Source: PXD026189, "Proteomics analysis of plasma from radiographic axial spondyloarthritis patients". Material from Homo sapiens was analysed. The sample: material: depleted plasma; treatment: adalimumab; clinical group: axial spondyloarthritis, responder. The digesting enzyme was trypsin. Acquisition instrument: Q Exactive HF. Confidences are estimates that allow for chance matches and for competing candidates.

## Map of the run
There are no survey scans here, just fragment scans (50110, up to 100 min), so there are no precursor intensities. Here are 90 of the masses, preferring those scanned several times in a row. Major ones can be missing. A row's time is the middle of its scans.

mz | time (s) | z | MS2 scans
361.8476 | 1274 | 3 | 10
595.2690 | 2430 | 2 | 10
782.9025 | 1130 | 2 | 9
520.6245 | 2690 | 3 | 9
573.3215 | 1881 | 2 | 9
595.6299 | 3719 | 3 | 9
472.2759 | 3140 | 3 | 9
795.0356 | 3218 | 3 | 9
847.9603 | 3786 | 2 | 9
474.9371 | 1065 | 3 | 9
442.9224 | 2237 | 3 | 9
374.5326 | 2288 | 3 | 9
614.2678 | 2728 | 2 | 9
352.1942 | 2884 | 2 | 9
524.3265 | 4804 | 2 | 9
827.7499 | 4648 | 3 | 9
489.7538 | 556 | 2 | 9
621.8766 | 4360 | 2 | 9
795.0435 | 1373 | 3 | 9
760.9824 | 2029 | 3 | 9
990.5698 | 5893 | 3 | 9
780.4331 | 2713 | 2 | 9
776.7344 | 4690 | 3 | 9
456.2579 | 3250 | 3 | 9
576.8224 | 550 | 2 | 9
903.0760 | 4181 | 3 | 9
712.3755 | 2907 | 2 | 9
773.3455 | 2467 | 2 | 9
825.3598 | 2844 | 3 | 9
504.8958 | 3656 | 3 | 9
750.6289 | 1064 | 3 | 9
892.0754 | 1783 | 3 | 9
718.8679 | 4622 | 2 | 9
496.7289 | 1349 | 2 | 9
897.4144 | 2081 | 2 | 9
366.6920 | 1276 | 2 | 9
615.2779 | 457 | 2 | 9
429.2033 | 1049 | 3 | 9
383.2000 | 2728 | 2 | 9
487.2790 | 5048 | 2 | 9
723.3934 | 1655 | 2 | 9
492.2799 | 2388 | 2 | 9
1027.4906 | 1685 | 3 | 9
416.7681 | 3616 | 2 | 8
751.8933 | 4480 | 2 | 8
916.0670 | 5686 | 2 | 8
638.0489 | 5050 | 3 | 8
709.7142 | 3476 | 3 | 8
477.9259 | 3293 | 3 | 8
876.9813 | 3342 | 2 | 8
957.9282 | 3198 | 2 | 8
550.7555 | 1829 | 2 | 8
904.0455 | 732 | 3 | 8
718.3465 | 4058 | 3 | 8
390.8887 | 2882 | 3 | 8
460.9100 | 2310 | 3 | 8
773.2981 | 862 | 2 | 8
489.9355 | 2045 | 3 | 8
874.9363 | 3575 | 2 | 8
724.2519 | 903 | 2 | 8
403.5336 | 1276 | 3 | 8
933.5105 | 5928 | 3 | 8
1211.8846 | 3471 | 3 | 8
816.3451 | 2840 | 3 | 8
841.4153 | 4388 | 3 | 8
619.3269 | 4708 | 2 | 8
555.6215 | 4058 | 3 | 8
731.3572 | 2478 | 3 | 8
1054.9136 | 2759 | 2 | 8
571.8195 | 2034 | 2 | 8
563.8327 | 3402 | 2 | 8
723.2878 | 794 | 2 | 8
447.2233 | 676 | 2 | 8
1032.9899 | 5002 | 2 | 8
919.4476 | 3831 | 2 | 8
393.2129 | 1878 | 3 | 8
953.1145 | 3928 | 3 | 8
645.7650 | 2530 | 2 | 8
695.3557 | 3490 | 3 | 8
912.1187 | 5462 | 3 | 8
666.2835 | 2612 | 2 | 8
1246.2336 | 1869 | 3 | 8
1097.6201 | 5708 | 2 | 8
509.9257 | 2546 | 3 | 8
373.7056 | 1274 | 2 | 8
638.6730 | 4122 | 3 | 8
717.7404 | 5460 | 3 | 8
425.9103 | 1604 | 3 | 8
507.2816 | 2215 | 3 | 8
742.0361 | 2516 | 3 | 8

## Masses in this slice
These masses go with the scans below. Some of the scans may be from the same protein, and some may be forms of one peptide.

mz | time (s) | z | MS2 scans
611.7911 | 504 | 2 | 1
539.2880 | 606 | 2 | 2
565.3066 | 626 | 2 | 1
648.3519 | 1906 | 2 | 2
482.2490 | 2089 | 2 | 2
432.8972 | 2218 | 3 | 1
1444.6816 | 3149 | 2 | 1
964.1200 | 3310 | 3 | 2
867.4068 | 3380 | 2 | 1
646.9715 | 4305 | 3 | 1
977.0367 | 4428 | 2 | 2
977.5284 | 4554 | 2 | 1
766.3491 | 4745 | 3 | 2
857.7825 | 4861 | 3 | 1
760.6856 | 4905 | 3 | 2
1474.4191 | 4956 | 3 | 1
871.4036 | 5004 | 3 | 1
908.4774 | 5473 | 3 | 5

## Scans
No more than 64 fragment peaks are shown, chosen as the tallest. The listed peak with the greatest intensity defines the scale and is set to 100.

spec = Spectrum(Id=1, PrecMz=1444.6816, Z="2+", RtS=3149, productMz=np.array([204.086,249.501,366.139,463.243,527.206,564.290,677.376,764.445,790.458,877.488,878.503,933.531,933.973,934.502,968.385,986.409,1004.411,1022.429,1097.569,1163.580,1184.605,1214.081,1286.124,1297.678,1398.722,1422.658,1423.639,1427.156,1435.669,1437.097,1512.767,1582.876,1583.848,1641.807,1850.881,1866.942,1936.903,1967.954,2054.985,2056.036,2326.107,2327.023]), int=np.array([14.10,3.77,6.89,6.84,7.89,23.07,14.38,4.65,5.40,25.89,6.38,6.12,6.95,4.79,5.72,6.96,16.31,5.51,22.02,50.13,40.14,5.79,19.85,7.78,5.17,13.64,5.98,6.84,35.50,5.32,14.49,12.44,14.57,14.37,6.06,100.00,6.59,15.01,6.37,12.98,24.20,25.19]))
Best candidate: TSESGTPSSSTPQENTISGYSLLTC(cam)KR (prob. 99%)
Assignments: 463.243 [y(3)]; 564.290 [y(4)]; 677.376 [y(5)]; 790.458 [y(6)]; 877.488 [y(7)]; 933.973 [y(16)²⁺]; 1004.411 [b(11)-H2O]; 1022.429 [b(11)]; 1097.569 [y(9)]; 1163.580 [y(21)²⁺]; 1184.605 [y(10)]; 1214.081 [y(22)²⁺]; 1286.124 [y(24)²⁺]; 1297.678 [y(11)]; 1398.722 [y(12)]; 1435.669 [p-H2O²⁺]; 1512.767 [y(13)]; 1641.807 [y(14)]; 1866.942 [y(16)]; 1967.954 [y(17)]; 2054.985 [y(18)]; 2326.107 [y(21)]

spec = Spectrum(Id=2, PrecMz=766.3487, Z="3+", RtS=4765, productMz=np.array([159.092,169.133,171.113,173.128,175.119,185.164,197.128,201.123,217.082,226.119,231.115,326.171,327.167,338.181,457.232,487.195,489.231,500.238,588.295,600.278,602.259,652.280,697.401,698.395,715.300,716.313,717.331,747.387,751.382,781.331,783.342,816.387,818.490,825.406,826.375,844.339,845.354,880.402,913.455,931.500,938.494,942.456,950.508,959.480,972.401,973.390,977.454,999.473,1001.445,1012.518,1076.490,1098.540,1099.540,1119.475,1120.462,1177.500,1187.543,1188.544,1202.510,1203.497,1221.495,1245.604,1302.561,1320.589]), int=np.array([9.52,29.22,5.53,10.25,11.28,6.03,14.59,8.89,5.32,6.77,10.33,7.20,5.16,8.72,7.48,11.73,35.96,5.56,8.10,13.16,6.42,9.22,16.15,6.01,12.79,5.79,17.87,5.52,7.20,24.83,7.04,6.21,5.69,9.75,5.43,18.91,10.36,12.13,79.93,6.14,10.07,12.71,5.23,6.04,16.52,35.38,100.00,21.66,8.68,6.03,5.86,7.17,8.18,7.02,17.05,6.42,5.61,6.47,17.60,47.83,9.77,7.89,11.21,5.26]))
Best candidate: DSFHLDEQ(deam)FTVPVEMM(ox)QAR (prob. 50%); alternatively DSFHLDEQ(deam)FTVPVEM(ox)MQAR (prob. 35%); alternatively DSFHLDEQFTVPVEM(ox)MQAR selected as M+1 (prob. 10%)
Assignments for the leading candidate: 169.133 [int. VP-CO]; 173.128 [int. TV-CO]; 175.119 [y(1)]; 197.128 [int. VP]; 201.123 [int. TV]; 326.171 [int. PVE]; 457.232 [y(8)-CH4SO²⁺]; 487.195 [b(4)]; 489.231 [y(8)²⁺]; 588.295 [y(5)-CH4SO]; 600.278 [b(5)]; 602.259 [b(10)-H2O²⁺]; 652.280 [y(5)]; 715.300 [b(6)]; 717.331 [y(6)-CH4SO]; 781.331 [y(6)]; 783.342 [y(13)-NH3²⁺]; 844.339 [b(7)]; 880.402 [y(7)]; 913.455 [y(8)-CH4SO]; 973.390 [b(8)]; 977.454 [y(8)]; 1012.518 [y(9)-CH4SO]; 1120.462 [b(9)]; 1203.497 [b(10)-H2O]; 1221.495 [b(10)]; 1302.561 [b(11)-H2O]; 1320.589 [b(11)]

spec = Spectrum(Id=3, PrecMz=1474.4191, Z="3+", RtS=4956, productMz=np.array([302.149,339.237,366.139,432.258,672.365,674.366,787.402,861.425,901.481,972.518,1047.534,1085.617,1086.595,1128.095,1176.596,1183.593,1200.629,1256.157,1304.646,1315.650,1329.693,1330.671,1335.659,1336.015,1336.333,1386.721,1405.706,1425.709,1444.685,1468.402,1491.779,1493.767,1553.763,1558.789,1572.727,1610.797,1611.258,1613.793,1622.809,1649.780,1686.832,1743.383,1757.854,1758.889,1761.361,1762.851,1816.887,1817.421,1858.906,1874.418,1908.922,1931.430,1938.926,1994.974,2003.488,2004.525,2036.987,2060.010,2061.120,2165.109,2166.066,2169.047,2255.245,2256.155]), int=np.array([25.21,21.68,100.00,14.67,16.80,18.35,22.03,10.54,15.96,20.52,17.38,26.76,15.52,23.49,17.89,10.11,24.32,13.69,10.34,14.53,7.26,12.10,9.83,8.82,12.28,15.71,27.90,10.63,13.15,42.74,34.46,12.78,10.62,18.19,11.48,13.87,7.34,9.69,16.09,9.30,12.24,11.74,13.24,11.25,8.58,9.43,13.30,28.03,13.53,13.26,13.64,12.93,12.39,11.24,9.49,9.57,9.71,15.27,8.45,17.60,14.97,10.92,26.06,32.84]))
Best candidate: GFPIKEDFLEQ(deam)SEQLFGAKPVSLTGKQEDDLANINQWVK selected as M+1 (prob. 65%); alternatively GFPIKEDFLEQSEQLFGAKPVSLTGKQ(deam)EDDLANINQWVK selected as M+1 (prob. 25%)
Assignments for the leading candidate: 302.149 [b(3)]; 339.237 [int. PIK]; 432.258 [y(3)]; 672.365 [b(6)]; 674.366 [y(5)]; 787.402 [b(7)]; 901.481 [y(7)]; 972.518 [y(8)]; 1047.534 [b(9)]; 1085.617 [y(9)]; 1128.095 [y(20)²⁺]; 1176.596 [b(10)]; 1183.593 [y(10)-NH3]; 1200.629 [y(10)]; 1256.157 [y(23)²⁺]; 1315.650 [y(11)]; 1329.693 [y(24)²⁺]; 1444.685 [y(12)]; 1468.402 [p-NH3³⁺]; 1572.727 [y(13)]; 1610.797 [b(29)²⁺]; 1613.793 [y(29)-H2O²⁺]; 1622.809 [y(29)²⁺]; 1649.780 [b(14)]; 1757.854 [y(15)]; 1762.851 [b(15)]; 1817.421 [b(33)²⁺]; 1858.906 [y(16)]; 1994.974 [b(36)²⁺]; 2003.488 [y(35)²⁺]; 2060.010 [y(36)²⁺]; 2166.066 [b(19)]

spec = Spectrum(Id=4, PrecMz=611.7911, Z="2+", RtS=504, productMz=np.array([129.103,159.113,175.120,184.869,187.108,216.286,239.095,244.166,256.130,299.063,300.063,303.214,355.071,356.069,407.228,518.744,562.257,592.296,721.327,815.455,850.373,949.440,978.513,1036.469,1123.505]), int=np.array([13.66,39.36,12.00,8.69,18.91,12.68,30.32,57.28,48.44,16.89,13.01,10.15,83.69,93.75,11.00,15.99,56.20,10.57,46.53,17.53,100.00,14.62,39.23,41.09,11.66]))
Best candidate: VSSVEEC(cam)Q(deam)KR (prob. 99%)
Assignments: 159.113 [a(2)]; 175.120 [y(1)]; 187.108 [b(2)]; 256.130 [b(3)-H2O]; 303.214 [y(2)]; 518.744 [y(8)²⁺]; 562.257 [y(9)²⁺]; 592.296 [y(4)]; 721.327 [y(5)]; 850.373 [y(6)]; 949.440 [y(7)]; 1036.469 [y(8)]; 1123.505 [y(9)]

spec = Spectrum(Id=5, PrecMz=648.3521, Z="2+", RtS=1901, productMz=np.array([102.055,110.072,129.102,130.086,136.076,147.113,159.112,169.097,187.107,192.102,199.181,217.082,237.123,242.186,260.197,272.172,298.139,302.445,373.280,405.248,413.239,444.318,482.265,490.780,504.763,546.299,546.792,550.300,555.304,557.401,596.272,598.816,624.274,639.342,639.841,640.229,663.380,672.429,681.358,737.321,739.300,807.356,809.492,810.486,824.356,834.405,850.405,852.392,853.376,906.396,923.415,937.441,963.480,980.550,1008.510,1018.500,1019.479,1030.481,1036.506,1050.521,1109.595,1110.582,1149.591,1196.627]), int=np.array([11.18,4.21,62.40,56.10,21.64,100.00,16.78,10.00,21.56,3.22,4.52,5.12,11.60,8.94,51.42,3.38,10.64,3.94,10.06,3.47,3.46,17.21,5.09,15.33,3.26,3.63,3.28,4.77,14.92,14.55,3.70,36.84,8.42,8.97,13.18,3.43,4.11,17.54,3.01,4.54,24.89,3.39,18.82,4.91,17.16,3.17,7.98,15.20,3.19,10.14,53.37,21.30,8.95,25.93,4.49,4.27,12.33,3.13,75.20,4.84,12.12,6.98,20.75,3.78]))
Best candidate: VSEGNHDIALIK (prob. 99%)
Assignments: 102.055 [imm E]; 110.072 [imm H]; 129.102 [y(1)-H2O]; 130.086 [y(1)-NH3]; 147.113 [y(1)]; 159.112 [a(2)]; 169.097 [b(2)-H2O]; 187.107 [b(2)]; 217.082 [int. SE]; 242.186 [y(2)-H2O]; 260.197 [y(2)]; 298.139 [b(3)-H2O]; 373.280 [y(3)]; 405.248 [y(7)²⁺]; 413.239 [int. DIAL]; 444.318 [y(4)]; 482.265 [y(9)-NH3²⁺]; 490.780 [y(9)²⁺]; 546.299 [y(10)-H2O²⁺]; 546.792 [y(10)-NH3²⁺]; 555.304 [y(10)²⁺]; 557.401 [y(5)]; 598.816 [y(11)²⁺]; 624.274 [b(6)]; 639.342 [p-H2O²⁺]; 639.841 [p-NH3²⁺]; 672.429 [y(6)]; 739.300 [b(7)]; 809.492 [y(7)]; 852.392 [b(8)]; 906.396 [b(9)-NH3]; 923.415 [b(9)]; 980.550 [y(9)]; 1008.510 [a(10)]; 1018.500 [b(10)-H2O]; 1019.479 [b(10)-NH3]; 1036.506 [b(10)]; 1109.595 [y(10)]; 1149.591 [b(11)]; 1196.627 [y(11)]

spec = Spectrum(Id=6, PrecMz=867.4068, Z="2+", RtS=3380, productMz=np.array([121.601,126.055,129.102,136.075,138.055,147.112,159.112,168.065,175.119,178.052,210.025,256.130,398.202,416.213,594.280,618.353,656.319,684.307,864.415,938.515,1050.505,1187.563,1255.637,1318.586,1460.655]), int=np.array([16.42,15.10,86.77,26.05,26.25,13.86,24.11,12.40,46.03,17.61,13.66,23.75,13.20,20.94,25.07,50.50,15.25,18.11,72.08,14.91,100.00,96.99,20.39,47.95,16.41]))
Best candidate: SSVAAMHWMDGSVVTR (prob. 90%)
Assignments: 175.119 [y(1)]; 256.130 [b(3)-H2O]; 398.202 [b(5)-H2O]; 416.213 [b(5)]; 594.280 [y(10)²⁺]; 618.353 [y(6)]; 684.307 [b(7)]; 864.415 [y(8)]; 1050.505 [y(9)]; 1187.563 [y(10)]; 1318.586 [y(11)]; 1460.655 [y(13)]

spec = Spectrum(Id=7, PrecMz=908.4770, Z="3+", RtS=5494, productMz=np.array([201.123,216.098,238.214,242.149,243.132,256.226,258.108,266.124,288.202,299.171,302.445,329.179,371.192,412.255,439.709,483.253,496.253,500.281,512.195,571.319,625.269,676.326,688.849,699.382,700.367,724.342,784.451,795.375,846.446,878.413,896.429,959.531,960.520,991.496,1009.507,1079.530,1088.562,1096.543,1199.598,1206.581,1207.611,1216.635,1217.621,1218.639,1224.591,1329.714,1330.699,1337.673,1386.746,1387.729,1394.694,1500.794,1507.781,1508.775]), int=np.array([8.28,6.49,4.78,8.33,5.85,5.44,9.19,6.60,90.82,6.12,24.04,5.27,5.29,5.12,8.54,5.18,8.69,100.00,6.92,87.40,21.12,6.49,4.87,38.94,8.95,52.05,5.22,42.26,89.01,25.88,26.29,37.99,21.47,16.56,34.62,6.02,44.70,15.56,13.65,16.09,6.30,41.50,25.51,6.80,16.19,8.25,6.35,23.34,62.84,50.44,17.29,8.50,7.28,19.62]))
Best candidate: HQMDLVATLSQLGLQELFQAPDLR (prob. 99%)
Assignments: 201.123 [int. LS]; 216.098 [int. SQ]; 242.149 [int. QL]; 243.132 [int. EL]; 258.108 [int. QE]; 266.124 [b(2)]; 288.202 [y(2)]; 299.171 [int. QLG]; 329.179 [int. LSQ]; 371.192 [int. LQE]; 412.255 [int. QLGL]; 439.709 [b(8)-H2O²⁺]; 483.253 [y(4)-NH3]; 496.253 [b(9)-H2O²⁺]; 500.281 [y(4)]; 512.195 [b(4)]; 571.319 [y(5)]; 625.269 [b(5)]; 688.849 [b(13)-H2O²⁺]; 699.382 [y(6)]; 724.342 [b(6)]; 795.375 [b(7)]; 846.446 [y(7)]; 878.413 [b(8)-H2O]; 896.429 [b(8)]; 959.531 [y(8)]; 991.496 [b(9)-H2O]; 1009.507 [b(9)]; 1079.530 [b(10)-NH3]; 1088.562 [y(9)]; 1096.543 [b(10)]; 1199.598 [y(10)-NH3]; 1206.581 [b(11)-H2O]; 1216.635 [y(10)]; 1218.639 [b(22)²⁺]; 1224.591 [b(11)]; 1329.714 [y(11)]; 1337.673 [b(12)]; 1386.746 [y(12)]; 1394.694 [b(13)]; 1507.781 [b(14)]

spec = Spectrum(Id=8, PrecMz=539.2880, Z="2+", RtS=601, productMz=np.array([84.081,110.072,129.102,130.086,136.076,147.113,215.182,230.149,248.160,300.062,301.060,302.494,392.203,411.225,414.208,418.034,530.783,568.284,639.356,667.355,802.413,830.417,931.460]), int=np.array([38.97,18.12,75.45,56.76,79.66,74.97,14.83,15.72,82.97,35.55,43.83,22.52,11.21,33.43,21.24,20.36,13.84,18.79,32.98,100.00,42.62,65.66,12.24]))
Best candidate: REQPGVYTK (prob. 99%)
Assignments: 84.081 [imm K-NH3]; 129.102 [y(1)-H2O]; 130.086 [y(1)-NH3]; 136.076 [imm Y]; 147.113 [y(1)]; 230.149 [y(2)-H2O]; 248.160 [y(2)]; 411.225 [y(3)]; 414.208 [b(3)]; 568.284 [b(5)]; 639.356 [a(6)]; 667.355 [b(6)]; 830.417 [b(7)]; 931.460 [b(8)]

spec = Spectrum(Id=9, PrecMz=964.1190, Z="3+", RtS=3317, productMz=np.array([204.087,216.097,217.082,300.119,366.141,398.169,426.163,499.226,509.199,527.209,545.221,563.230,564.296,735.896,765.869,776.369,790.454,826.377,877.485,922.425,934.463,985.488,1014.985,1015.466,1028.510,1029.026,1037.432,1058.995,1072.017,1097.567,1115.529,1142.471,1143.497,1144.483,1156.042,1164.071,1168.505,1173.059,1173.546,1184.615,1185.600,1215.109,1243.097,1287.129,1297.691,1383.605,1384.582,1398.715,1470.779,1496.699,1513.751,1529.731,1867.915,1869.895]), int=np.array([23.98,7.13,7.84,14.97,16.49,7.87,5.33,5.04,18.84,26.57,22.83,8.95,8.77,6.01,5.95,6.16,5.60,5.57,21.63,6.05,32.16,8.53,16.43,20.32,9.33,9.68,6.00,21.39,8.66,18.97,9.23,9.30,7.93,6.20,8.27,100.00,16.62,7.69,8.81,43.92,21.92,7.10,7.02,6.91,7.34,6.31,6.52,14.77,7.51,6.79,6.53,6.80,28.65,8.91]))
Best candidate: TSESGTPSSSTPQEN(deam)TISGYSLLTC(cam)KR selected as M+1 (prob. 85%)
Assignments: 217.082 [int. SE]; 300.119 [b(3)-H2O]; 545.221 [b(6)-H2O]; 563.230 [b(6)]; 564.296 [y(4)]; 790.454 [y(6)]; 877.485 [y(7)]; 934.463 [y(16)²⁺]; 1028.510 [y(18)²⁺]; 1072.017 [y(19)²⁺]; 1097.567 [y(9)]; 1115.529 [y(20)²⁺]; 1164.071 [y(21)²⁺]; 1184.615 [y(10)]; 1243.097 [y(23)²⁺]; 1297.691 [y(11)]; 1398.715 [y(12)]; 1513.751 [y(13)]; 1867.915 [y(16)]

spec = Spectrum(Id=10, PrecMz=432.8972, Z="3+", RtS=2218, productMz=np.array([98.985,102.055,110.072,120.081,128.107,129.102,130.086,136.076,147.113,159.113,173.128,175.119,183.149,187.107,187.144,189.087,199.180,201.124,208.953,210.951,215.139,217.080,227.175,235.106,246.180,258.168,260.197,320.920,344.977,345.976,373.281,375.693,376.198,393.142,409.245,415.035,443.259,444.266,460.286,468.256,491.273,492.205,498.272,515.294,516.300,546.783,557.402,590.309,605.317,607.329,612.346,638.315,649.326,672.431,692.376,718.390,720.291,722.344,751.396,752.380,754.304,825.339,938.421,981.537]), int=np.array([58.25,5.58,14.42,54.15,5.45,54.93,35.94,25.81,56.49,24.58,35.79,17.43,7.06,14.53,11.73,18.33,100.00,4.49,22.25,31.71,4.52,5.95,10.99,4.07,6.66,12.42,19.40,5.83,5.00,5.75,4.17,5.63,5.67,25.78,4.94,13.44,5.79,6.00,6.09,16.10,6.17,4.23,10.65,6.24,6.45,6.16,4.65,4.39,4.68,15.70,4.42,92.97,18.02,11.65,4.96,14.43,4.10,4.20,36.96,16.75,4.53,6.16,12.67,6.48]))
Against scan 5, this peptide measures about 0.98 Da heavier. The peaks in common include that scan's b(2), y(1), y(2), y(3), y(5) and y(6). Shifted by that mass, divided by the ion's charge: that scan's y(9) to 981.537, y(9)²⁺ to 491.273.
Best candidate: VSEGN(deam)HDIALIK (prob. 95%)
Assignments: 102.055 [imm E]; 110.072 [imm H]; 129.102 [y(1)-H2O]; 130.086 [y(1)-NH3]; 147.113 [y(1)]; 159.113 [a(2)]; 187.107 [b(2)]; 187.144 [y(3)²⁺]; 260.197 [y(2)]; 373.281 [y(3)]; 491.273 [y(9)²⁺]; 546.783 [y(10)-H2O²⁺]; 557.402 [y(5)]; 590.309 [y(11)-H2O²⁺]; 672.431 [y(6)]; 981.537 [y(9)]

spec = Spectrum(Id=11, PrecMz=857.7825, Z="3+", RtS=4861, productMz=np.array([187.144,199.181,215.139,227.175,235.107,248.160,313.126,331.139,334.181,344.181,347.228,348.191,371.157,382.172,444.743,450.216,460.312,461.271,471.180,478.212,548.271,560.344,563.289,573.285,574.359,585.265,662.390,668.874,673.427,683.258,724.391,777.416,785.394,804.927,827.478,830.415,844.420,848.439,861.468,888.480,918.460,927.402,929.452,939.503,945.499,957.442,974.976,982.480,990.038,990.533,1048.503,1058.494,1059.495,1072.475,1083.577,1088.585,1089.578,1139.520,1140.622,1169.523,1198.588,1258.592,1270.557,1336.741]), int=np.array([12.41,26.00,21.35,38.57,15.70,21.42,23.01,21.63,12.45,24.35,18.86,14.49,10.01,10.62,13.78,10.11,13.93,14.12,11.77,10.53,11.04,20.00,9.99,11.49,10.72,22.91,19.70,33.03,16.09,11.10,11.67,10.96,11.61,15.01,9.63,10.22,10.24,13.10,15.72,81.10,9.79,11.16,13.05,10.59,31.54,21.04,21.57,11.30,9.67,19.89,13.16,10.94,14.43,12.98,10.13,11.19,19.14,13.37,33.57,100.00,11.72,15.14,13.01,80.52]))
Best candidate: GSWFLTGVLGSQ(deam)PVGGQAHMVLVTK selected as M+1 (prob. 90%)
Assignments: 248.160 [y(2)]; 313.126 [b(3)-H2O]; 331.139 [b(3)]; 347.228 [y(3)]; 371.157 [int. GSQ(deam)P]; 450.216 [a(4)]; 460.312 [y(4)]; 478.212 [b(4)]; 573.285 [b(5)-H2O]; 668.874 [y(13)²⁺]; 724.391 [y(14)-H2O²⁺]; 827.478 [y(7)]; 830.415 [b(8)-H2O]; 848.439 [b(8)]; 990.533 [y(20)²⁺]; 1140.622 [y(11)]; 1336.741 [y(13)]

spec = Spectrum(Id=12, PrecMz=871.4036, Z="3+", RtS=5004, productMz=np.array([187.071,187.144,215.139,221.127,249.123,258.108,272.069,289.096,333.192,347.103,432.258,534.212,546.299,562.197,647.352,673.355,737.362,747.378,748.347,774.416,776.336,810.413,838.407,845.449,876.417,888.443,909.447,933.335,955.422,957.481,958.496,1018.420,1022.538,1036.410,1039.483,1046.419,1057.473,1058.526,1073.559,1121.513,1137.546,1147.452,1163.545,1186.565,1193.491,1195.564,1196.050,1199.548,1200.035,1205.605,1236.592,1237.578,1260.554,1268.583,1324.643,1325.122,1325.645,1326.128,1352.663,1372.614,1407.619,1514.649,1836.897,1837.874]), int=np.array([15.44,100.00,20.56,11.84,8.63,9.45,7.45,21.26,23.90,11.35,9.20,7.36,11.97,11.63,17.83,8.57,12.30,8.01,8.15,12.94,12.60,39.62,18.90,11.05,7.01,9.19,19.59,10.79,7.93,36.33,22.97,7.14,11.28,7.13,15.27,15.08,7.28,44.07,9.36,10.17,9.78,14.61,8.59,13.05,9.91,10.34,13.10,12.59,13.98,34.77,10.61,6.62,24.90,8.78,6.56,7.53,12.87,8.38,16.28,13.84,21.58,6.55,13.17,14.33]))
Best candidate: TIC(cam)TYHPNC(cam)LFFTFYTNVWK (prob. 90%)
Assignments: 187.144 [a(2)]; 215.139 [b(2)]; 221.127 [int. FT-CO]; 249.123 [int. FT]; 333.192 [y(2)]; 432.258 [y(3)]; 546.299 [y(4)]; 647.352 [y(5)]; 748.347 [a(6)]; 776.336 [b(6)]; 810.413 [y(6)]; 957.481 [y(7)]; 1058.526 [y(8)]; 1147.452 [b(9)]; 1199.548 [y(18)²⁺]; 1205.605 [y(9)]; 1260.554 [b(10)]; 1352.663 [y(10)]; 1407.619 [b(11)]; 1836.897 [y(14)]

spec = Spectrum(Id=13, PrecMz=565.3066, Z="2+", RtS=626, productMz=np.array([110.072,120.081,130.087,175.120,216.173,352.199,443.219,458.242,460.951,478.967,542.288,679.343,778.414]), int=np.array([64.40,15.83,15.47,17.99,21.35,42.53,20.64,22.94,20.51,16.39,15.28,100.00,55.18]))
Best candidate: ITHVHVHMR (prob. 99%)
Assignments: 110.072 [imm H]; 175.120 [y(1)]; 352.199 [b(3)]; 443.219 [y(3)]; 458.242 [y(7)²⁺]; 542.288 [y(4)]; 679.343 [y(5)]; 778.414 [y(6)]

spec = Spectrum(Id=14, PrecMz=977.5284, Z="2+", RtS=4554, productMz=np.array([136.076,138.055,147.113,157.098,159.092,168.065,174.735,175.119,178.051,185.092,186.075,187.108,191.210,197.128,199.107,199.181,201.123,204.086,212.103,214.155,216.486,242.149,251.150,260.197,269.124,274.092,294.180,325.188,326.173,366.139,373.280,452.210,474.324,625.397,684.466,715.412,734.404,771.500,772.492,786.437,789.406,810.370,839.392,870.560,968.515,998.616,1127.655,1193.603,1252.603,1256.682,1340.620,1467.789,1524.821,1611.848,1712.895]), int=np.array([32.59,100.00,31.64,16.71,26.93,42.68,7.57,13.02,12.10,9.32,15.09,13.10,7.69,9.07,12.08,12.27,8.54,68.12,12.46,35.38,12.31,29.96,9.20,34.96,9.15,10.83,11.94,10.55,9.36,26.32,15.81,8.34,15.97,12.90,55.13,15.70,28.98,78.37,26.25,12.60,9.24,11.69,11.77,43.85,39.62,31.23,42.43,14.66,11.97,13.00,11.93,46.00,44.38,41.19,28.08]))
Best candidate: QLTSGPNQ(deam)EQVSPLTLLK (prob. 50%); alternatively QLTSGPN(deam)QEQVSPLTLLK (prob. 45%)
Assignments for the leading candidate: 147.113 [y(1)]; 157.098 [int. SP-CO]; 185.092 [int. SP]; 187.108 [int. VS]; 212.103 [int. PN]; 214.155 [a(2)]; 242.149 [b(2)]; 260.197 [y(2)]; 269.124 [int. GPN]; 325.188 [b(3)-H2O]; 326.173 [b(3)-NH3]; 373.280 [y(3)]; 474.324 [y(4)]; 684.466 [y(6)]; 734.404 [y(13)²⁺]; 771.500 [y(7)]; 810.370 [b(8)-NH3]; 870.560 [y(8)]; 968.515 [p-H2O²⁺]; 998.616 [y(9)]; 1127.655 [y(10)]; 1467.789 [y(13)]; 1524.821 [y(14)]; 1611.848 [y(15)]; 1712.895 [y(16)]

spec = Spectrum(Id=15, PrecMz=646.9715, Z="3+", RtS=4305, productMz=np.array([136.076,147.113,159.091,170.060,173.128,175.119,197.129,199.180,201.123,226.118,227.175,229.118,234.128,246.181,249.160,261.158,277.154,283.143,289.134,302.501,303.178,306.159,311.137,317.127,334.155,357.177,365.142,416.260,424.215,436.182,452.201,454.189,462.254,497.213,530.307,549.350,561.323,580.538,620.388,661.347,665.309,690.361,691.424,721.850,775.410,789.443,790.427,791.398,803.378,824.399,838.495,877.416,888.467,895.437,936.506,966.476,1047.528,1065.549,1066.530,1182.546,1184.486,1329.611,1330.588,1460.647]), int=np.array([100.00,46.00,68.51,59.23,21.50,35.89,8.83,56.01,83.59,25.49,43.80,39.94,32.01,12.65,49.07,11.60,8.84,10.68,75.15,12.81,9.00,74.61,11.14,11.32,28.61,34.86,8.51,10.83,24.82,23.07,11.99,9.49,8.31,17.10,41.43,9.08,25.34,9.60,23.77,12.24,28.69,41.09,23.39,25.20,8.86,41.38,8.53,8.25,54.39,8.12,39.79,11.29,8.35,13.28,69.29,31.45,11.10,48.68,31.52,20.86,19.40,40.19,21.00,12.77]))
Best candidate: WFYIASAFRN(deam)EEYNK (prob. 70%)
Assignments: 136.076 [imm Y]; 147.113 [y(1)]; 159.091 [imm W]; 261.158 [y(2)]; 306.159 [a(2)]; 334.155 [b(2)]; 424.215 [y(3)]; 497.213 [b(3)]; 665.309 [y(11)²⁺]; 721.850 [y(12)²⁺]; 803.378 [y(13)²⁺]; 1329.611 [y(11)]

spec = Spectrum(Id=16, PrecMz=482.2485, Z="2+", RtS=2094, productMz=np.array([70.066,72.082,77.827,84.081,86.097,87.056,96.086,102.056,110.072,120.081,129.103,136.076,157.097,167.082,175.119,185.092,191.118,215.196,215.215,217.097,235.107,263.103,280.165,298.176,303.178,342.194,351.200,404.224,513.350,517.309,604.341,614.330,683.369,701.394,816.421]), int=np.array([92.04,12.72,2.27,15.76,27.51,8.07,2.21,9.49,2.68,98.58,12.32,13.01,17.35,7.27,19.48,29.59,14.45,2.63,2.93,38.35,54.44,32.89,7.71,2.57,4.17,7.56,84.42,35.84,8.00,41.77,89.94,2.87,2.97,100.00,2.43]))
Best candidate: FDPSLTQR (prob. 99%)
Assignments: 70.066 [imm P]; 86.097 [imm L/I]; 120.081 [imm F]; 157.097 [int. PS-CO]; 167.082 [int. PS-H2O]; 175.119 [y(1)]; 185.092 [int. PS]; 235.107 [a(2)]; 263.103 [b(2)]; 280.165 [int. PSL-H2O]; 298.176 [int. PSL]; 303.178 [y(2)]; 342.194 [y(6)-H2O²⁺]; 351.200 [y(6)²⁺]; 404.224 [y(3)]; 517.309 [y(4)]; 604.341 [y(5)]; 701.394 [y(6)]; 816.421 [y(7)]

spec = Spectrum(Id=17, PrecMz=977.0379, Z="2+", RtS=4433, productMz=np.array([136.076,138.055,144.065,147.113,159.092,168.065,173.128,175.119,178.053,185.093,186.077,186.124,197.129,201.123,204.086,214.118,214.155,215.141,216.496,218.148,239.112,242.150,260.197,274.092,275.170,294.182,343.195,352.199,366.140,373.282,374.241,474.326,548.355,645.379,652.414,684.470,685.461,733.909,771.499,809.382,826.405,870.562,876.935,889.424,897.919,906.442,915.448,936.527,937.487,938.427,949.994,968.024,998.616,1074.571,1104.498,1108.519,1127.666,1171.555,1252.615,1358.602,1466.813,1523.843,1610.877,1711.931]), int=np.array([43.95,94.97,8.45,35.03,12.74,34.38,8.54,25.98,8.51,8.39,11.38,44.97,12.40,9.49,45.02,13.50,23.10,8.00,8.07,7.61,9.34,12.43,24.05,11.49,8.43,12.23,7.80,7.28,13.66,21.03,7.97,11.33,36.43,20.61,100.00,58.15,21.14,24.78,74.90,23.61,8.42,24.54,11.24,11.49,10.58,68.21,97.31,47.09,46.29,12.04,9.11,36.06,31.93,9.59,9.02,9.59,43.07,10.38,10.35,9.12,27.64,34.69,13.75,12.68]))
Best candidate: QLTSGPNQEQVSPLTLLK (prob. 99%)
Assignments: 147.113 [y(1)]; 214.155 [a(2)]; 242.150 [b(2)]; 260.197 [y(2)]; 343.195 [b(3)]; 373.282 [y(3)]; 474.326 [y(4)]; 684.470 [y(6)]; 733.909 [y(13)²⁺]; 771.499 [y(7)]; 809.382 [b(8)-NH3]; 826.405 [b(8)]; 870.562 [y(8)]; 938.427 [b(9)-NH3]; 968.024 [p-H2O²⁺]; 998.616 [y(9)]; 1127.666 [y(10)]; 1466.813 [y(13)]; 1523.843 [y(14)]; 1610.877 [y(15)]; 1711.931 [y(16)]

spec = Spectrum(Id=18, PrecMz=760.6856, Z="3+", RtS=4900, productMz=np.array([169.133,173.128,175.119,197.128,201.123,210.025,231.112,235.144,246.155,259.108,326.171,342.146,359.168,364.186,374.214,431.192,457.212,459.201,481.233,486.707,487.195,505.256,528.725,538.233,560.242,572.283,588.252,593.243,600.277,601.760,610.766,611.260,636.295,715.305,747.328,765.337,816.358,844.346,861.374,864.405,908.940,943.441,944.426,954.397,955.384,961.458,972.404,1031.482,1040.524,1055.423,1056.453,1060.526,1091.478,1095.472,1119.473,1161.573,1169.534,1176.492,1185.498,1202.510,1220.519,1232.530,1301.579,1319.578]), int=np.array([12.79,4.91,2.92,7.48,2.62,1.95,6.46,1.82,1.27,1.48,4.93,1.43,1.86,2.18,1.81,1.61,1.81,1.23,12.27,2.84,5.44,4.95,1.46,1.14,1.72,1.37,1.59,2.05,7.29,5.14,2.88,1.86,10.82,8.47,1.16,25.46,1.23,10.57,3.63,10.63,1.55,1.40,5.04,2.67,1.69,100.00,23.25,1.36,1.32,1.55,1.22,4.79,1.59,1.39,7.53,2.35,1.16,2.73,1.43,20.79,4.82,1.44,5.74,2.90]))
Best candidate: DSFHLDEQFTVPVEMMQAR (prob. 99%)
Assignments: 169.133 [int. VP-CO]; 173.128 [int. TV-CO]; 175.119 [y(1)]; 197.128 [int. VP]; 201.123 [int. TV]; 246.155 [y(2)]; 326.171 [int. PVE]; 374.214 [y(3)]; 457.212 [int. PVEM]; 459.201 [a(4)]; 481.233 [y(8)²⁺]; 486.707 [b(8)²⁺]; 487.195 [b(4)]; 505.256 [y(4)]; 560.242 [b(9)²⁺]; 572.283 [y(10)-H2O²⁺]; 588.252 [int. PVEMM]; 600.277 [b(5)]; 601.760 [b(10)-H2O²⁺]; 610.766 [b(10)²⁺]; 636.295 [y(5)]; 715.305 [b(6)]; 747.328 [y(6)-H2O]; 765.337 [y(6)]; 844.346 [b(7)]; 864.405 [y(7)]; 943.441 [y(8)-H2O]; 944.426 [y(8)-NH3]; 954.397 [b(8)-H2O]; 955.384 [b(8)-NH3]; 961.458 [y(8)]; 972.404 [b(8)]; 1060.526 [y(9)]; 1091.478 [a(9)]; 1119.473 [b(9)]; 1161.573 [y(10)]; 1202.510 [b(10)-H2O]; 1220.519 [b(10)]; 1301.579 [b(11)-H2O]; 1319.578 [b(11)]

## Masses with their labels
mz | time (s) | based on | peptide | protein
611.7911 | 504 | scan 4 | VSSVEEC(cam)Q(deam)KR | KLKB1
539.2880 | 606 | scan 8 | REQPGVYTK | KLKB1
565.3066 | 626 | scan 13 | ITHVHVHMR | PROZ
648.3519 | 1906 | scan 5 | VSEGNHDIALIK | KLKB1
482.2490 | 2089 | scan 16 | FDPSLTQR | SERPINF2
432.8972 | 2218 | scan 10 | VSEGN(deam)HDIALIK | KLKB1
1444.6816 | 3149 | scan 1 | TSESGTPSSSTPQENTISGYSLLTC(cam)KR | KLKB1
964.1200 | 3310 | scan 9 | TSESGTPSSSTPQEN(deam)TISGYSLLTC(cam)KR selected as M+1 | KLKB1
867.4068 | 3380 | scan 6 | SSVAAMHWMDGSVVTR | PROZ
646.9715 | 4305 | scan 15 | WFYIASAFRN(deam)EEYNK (uncertain) | ORM1 (or a close relative), if the peptide is right
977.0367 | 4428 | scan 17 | QLTSGPNQEQVSPLTLLK | SERPINF2
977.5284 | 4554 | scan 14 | QLTSGPNQ(deam)EQVSPLTLLK (site uncertain) | SERPINF2
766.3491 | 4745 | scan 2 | DSFHLDEQ(deam)FTVPVEMM(ox)QAR (modification uncertain) | SERPINF2
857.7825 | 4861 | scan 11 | GSWFLTGVLGSQ(deam)PVGGQAHMVLVTK selected as M+1 | PROZ
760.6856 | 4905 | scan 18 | DSFHLDEQFTVPVEMMQAR | SERPINF2
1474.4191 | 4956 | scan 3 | GFPIKEDFLEQ(deam)SEQLFGAKPVSLTGKQEDDLANINQWVK selected as M+1 (uncertain) | SERPINF2
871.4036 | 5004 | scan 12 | TIC(cam)TYHPNC(cam)LFFTFYTNVWK | KLKB1
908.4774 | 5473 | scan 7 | HQMDLVATLSQLGLQELFQAPDLR | SERPINF2

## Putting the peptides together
- Scans 1, 4, 5, 8, 9, 10 and 12: 5 peptides of Plasma kallikrein (KLKB1, P03952). These scans cover residues 131-140, 229-248, 260-286, 477-488 and 605-613 of its 638 residues.
- Scans 2, 3, 7, 14, 16, 17 and 18: 5 peptides of Alpha-2-antiplasmin (SERPINF2, P08697). These scans cover residues 34-51, 171-209, 245-271 and 343-366 of its 491 residues.
- Scans 6, 11 and 13: 3 peptides of Vitamin K-dependent protein Z (PROZ, P22891). These scans cover residues 244-252, 344-359 and 363-387 of its 400 residues.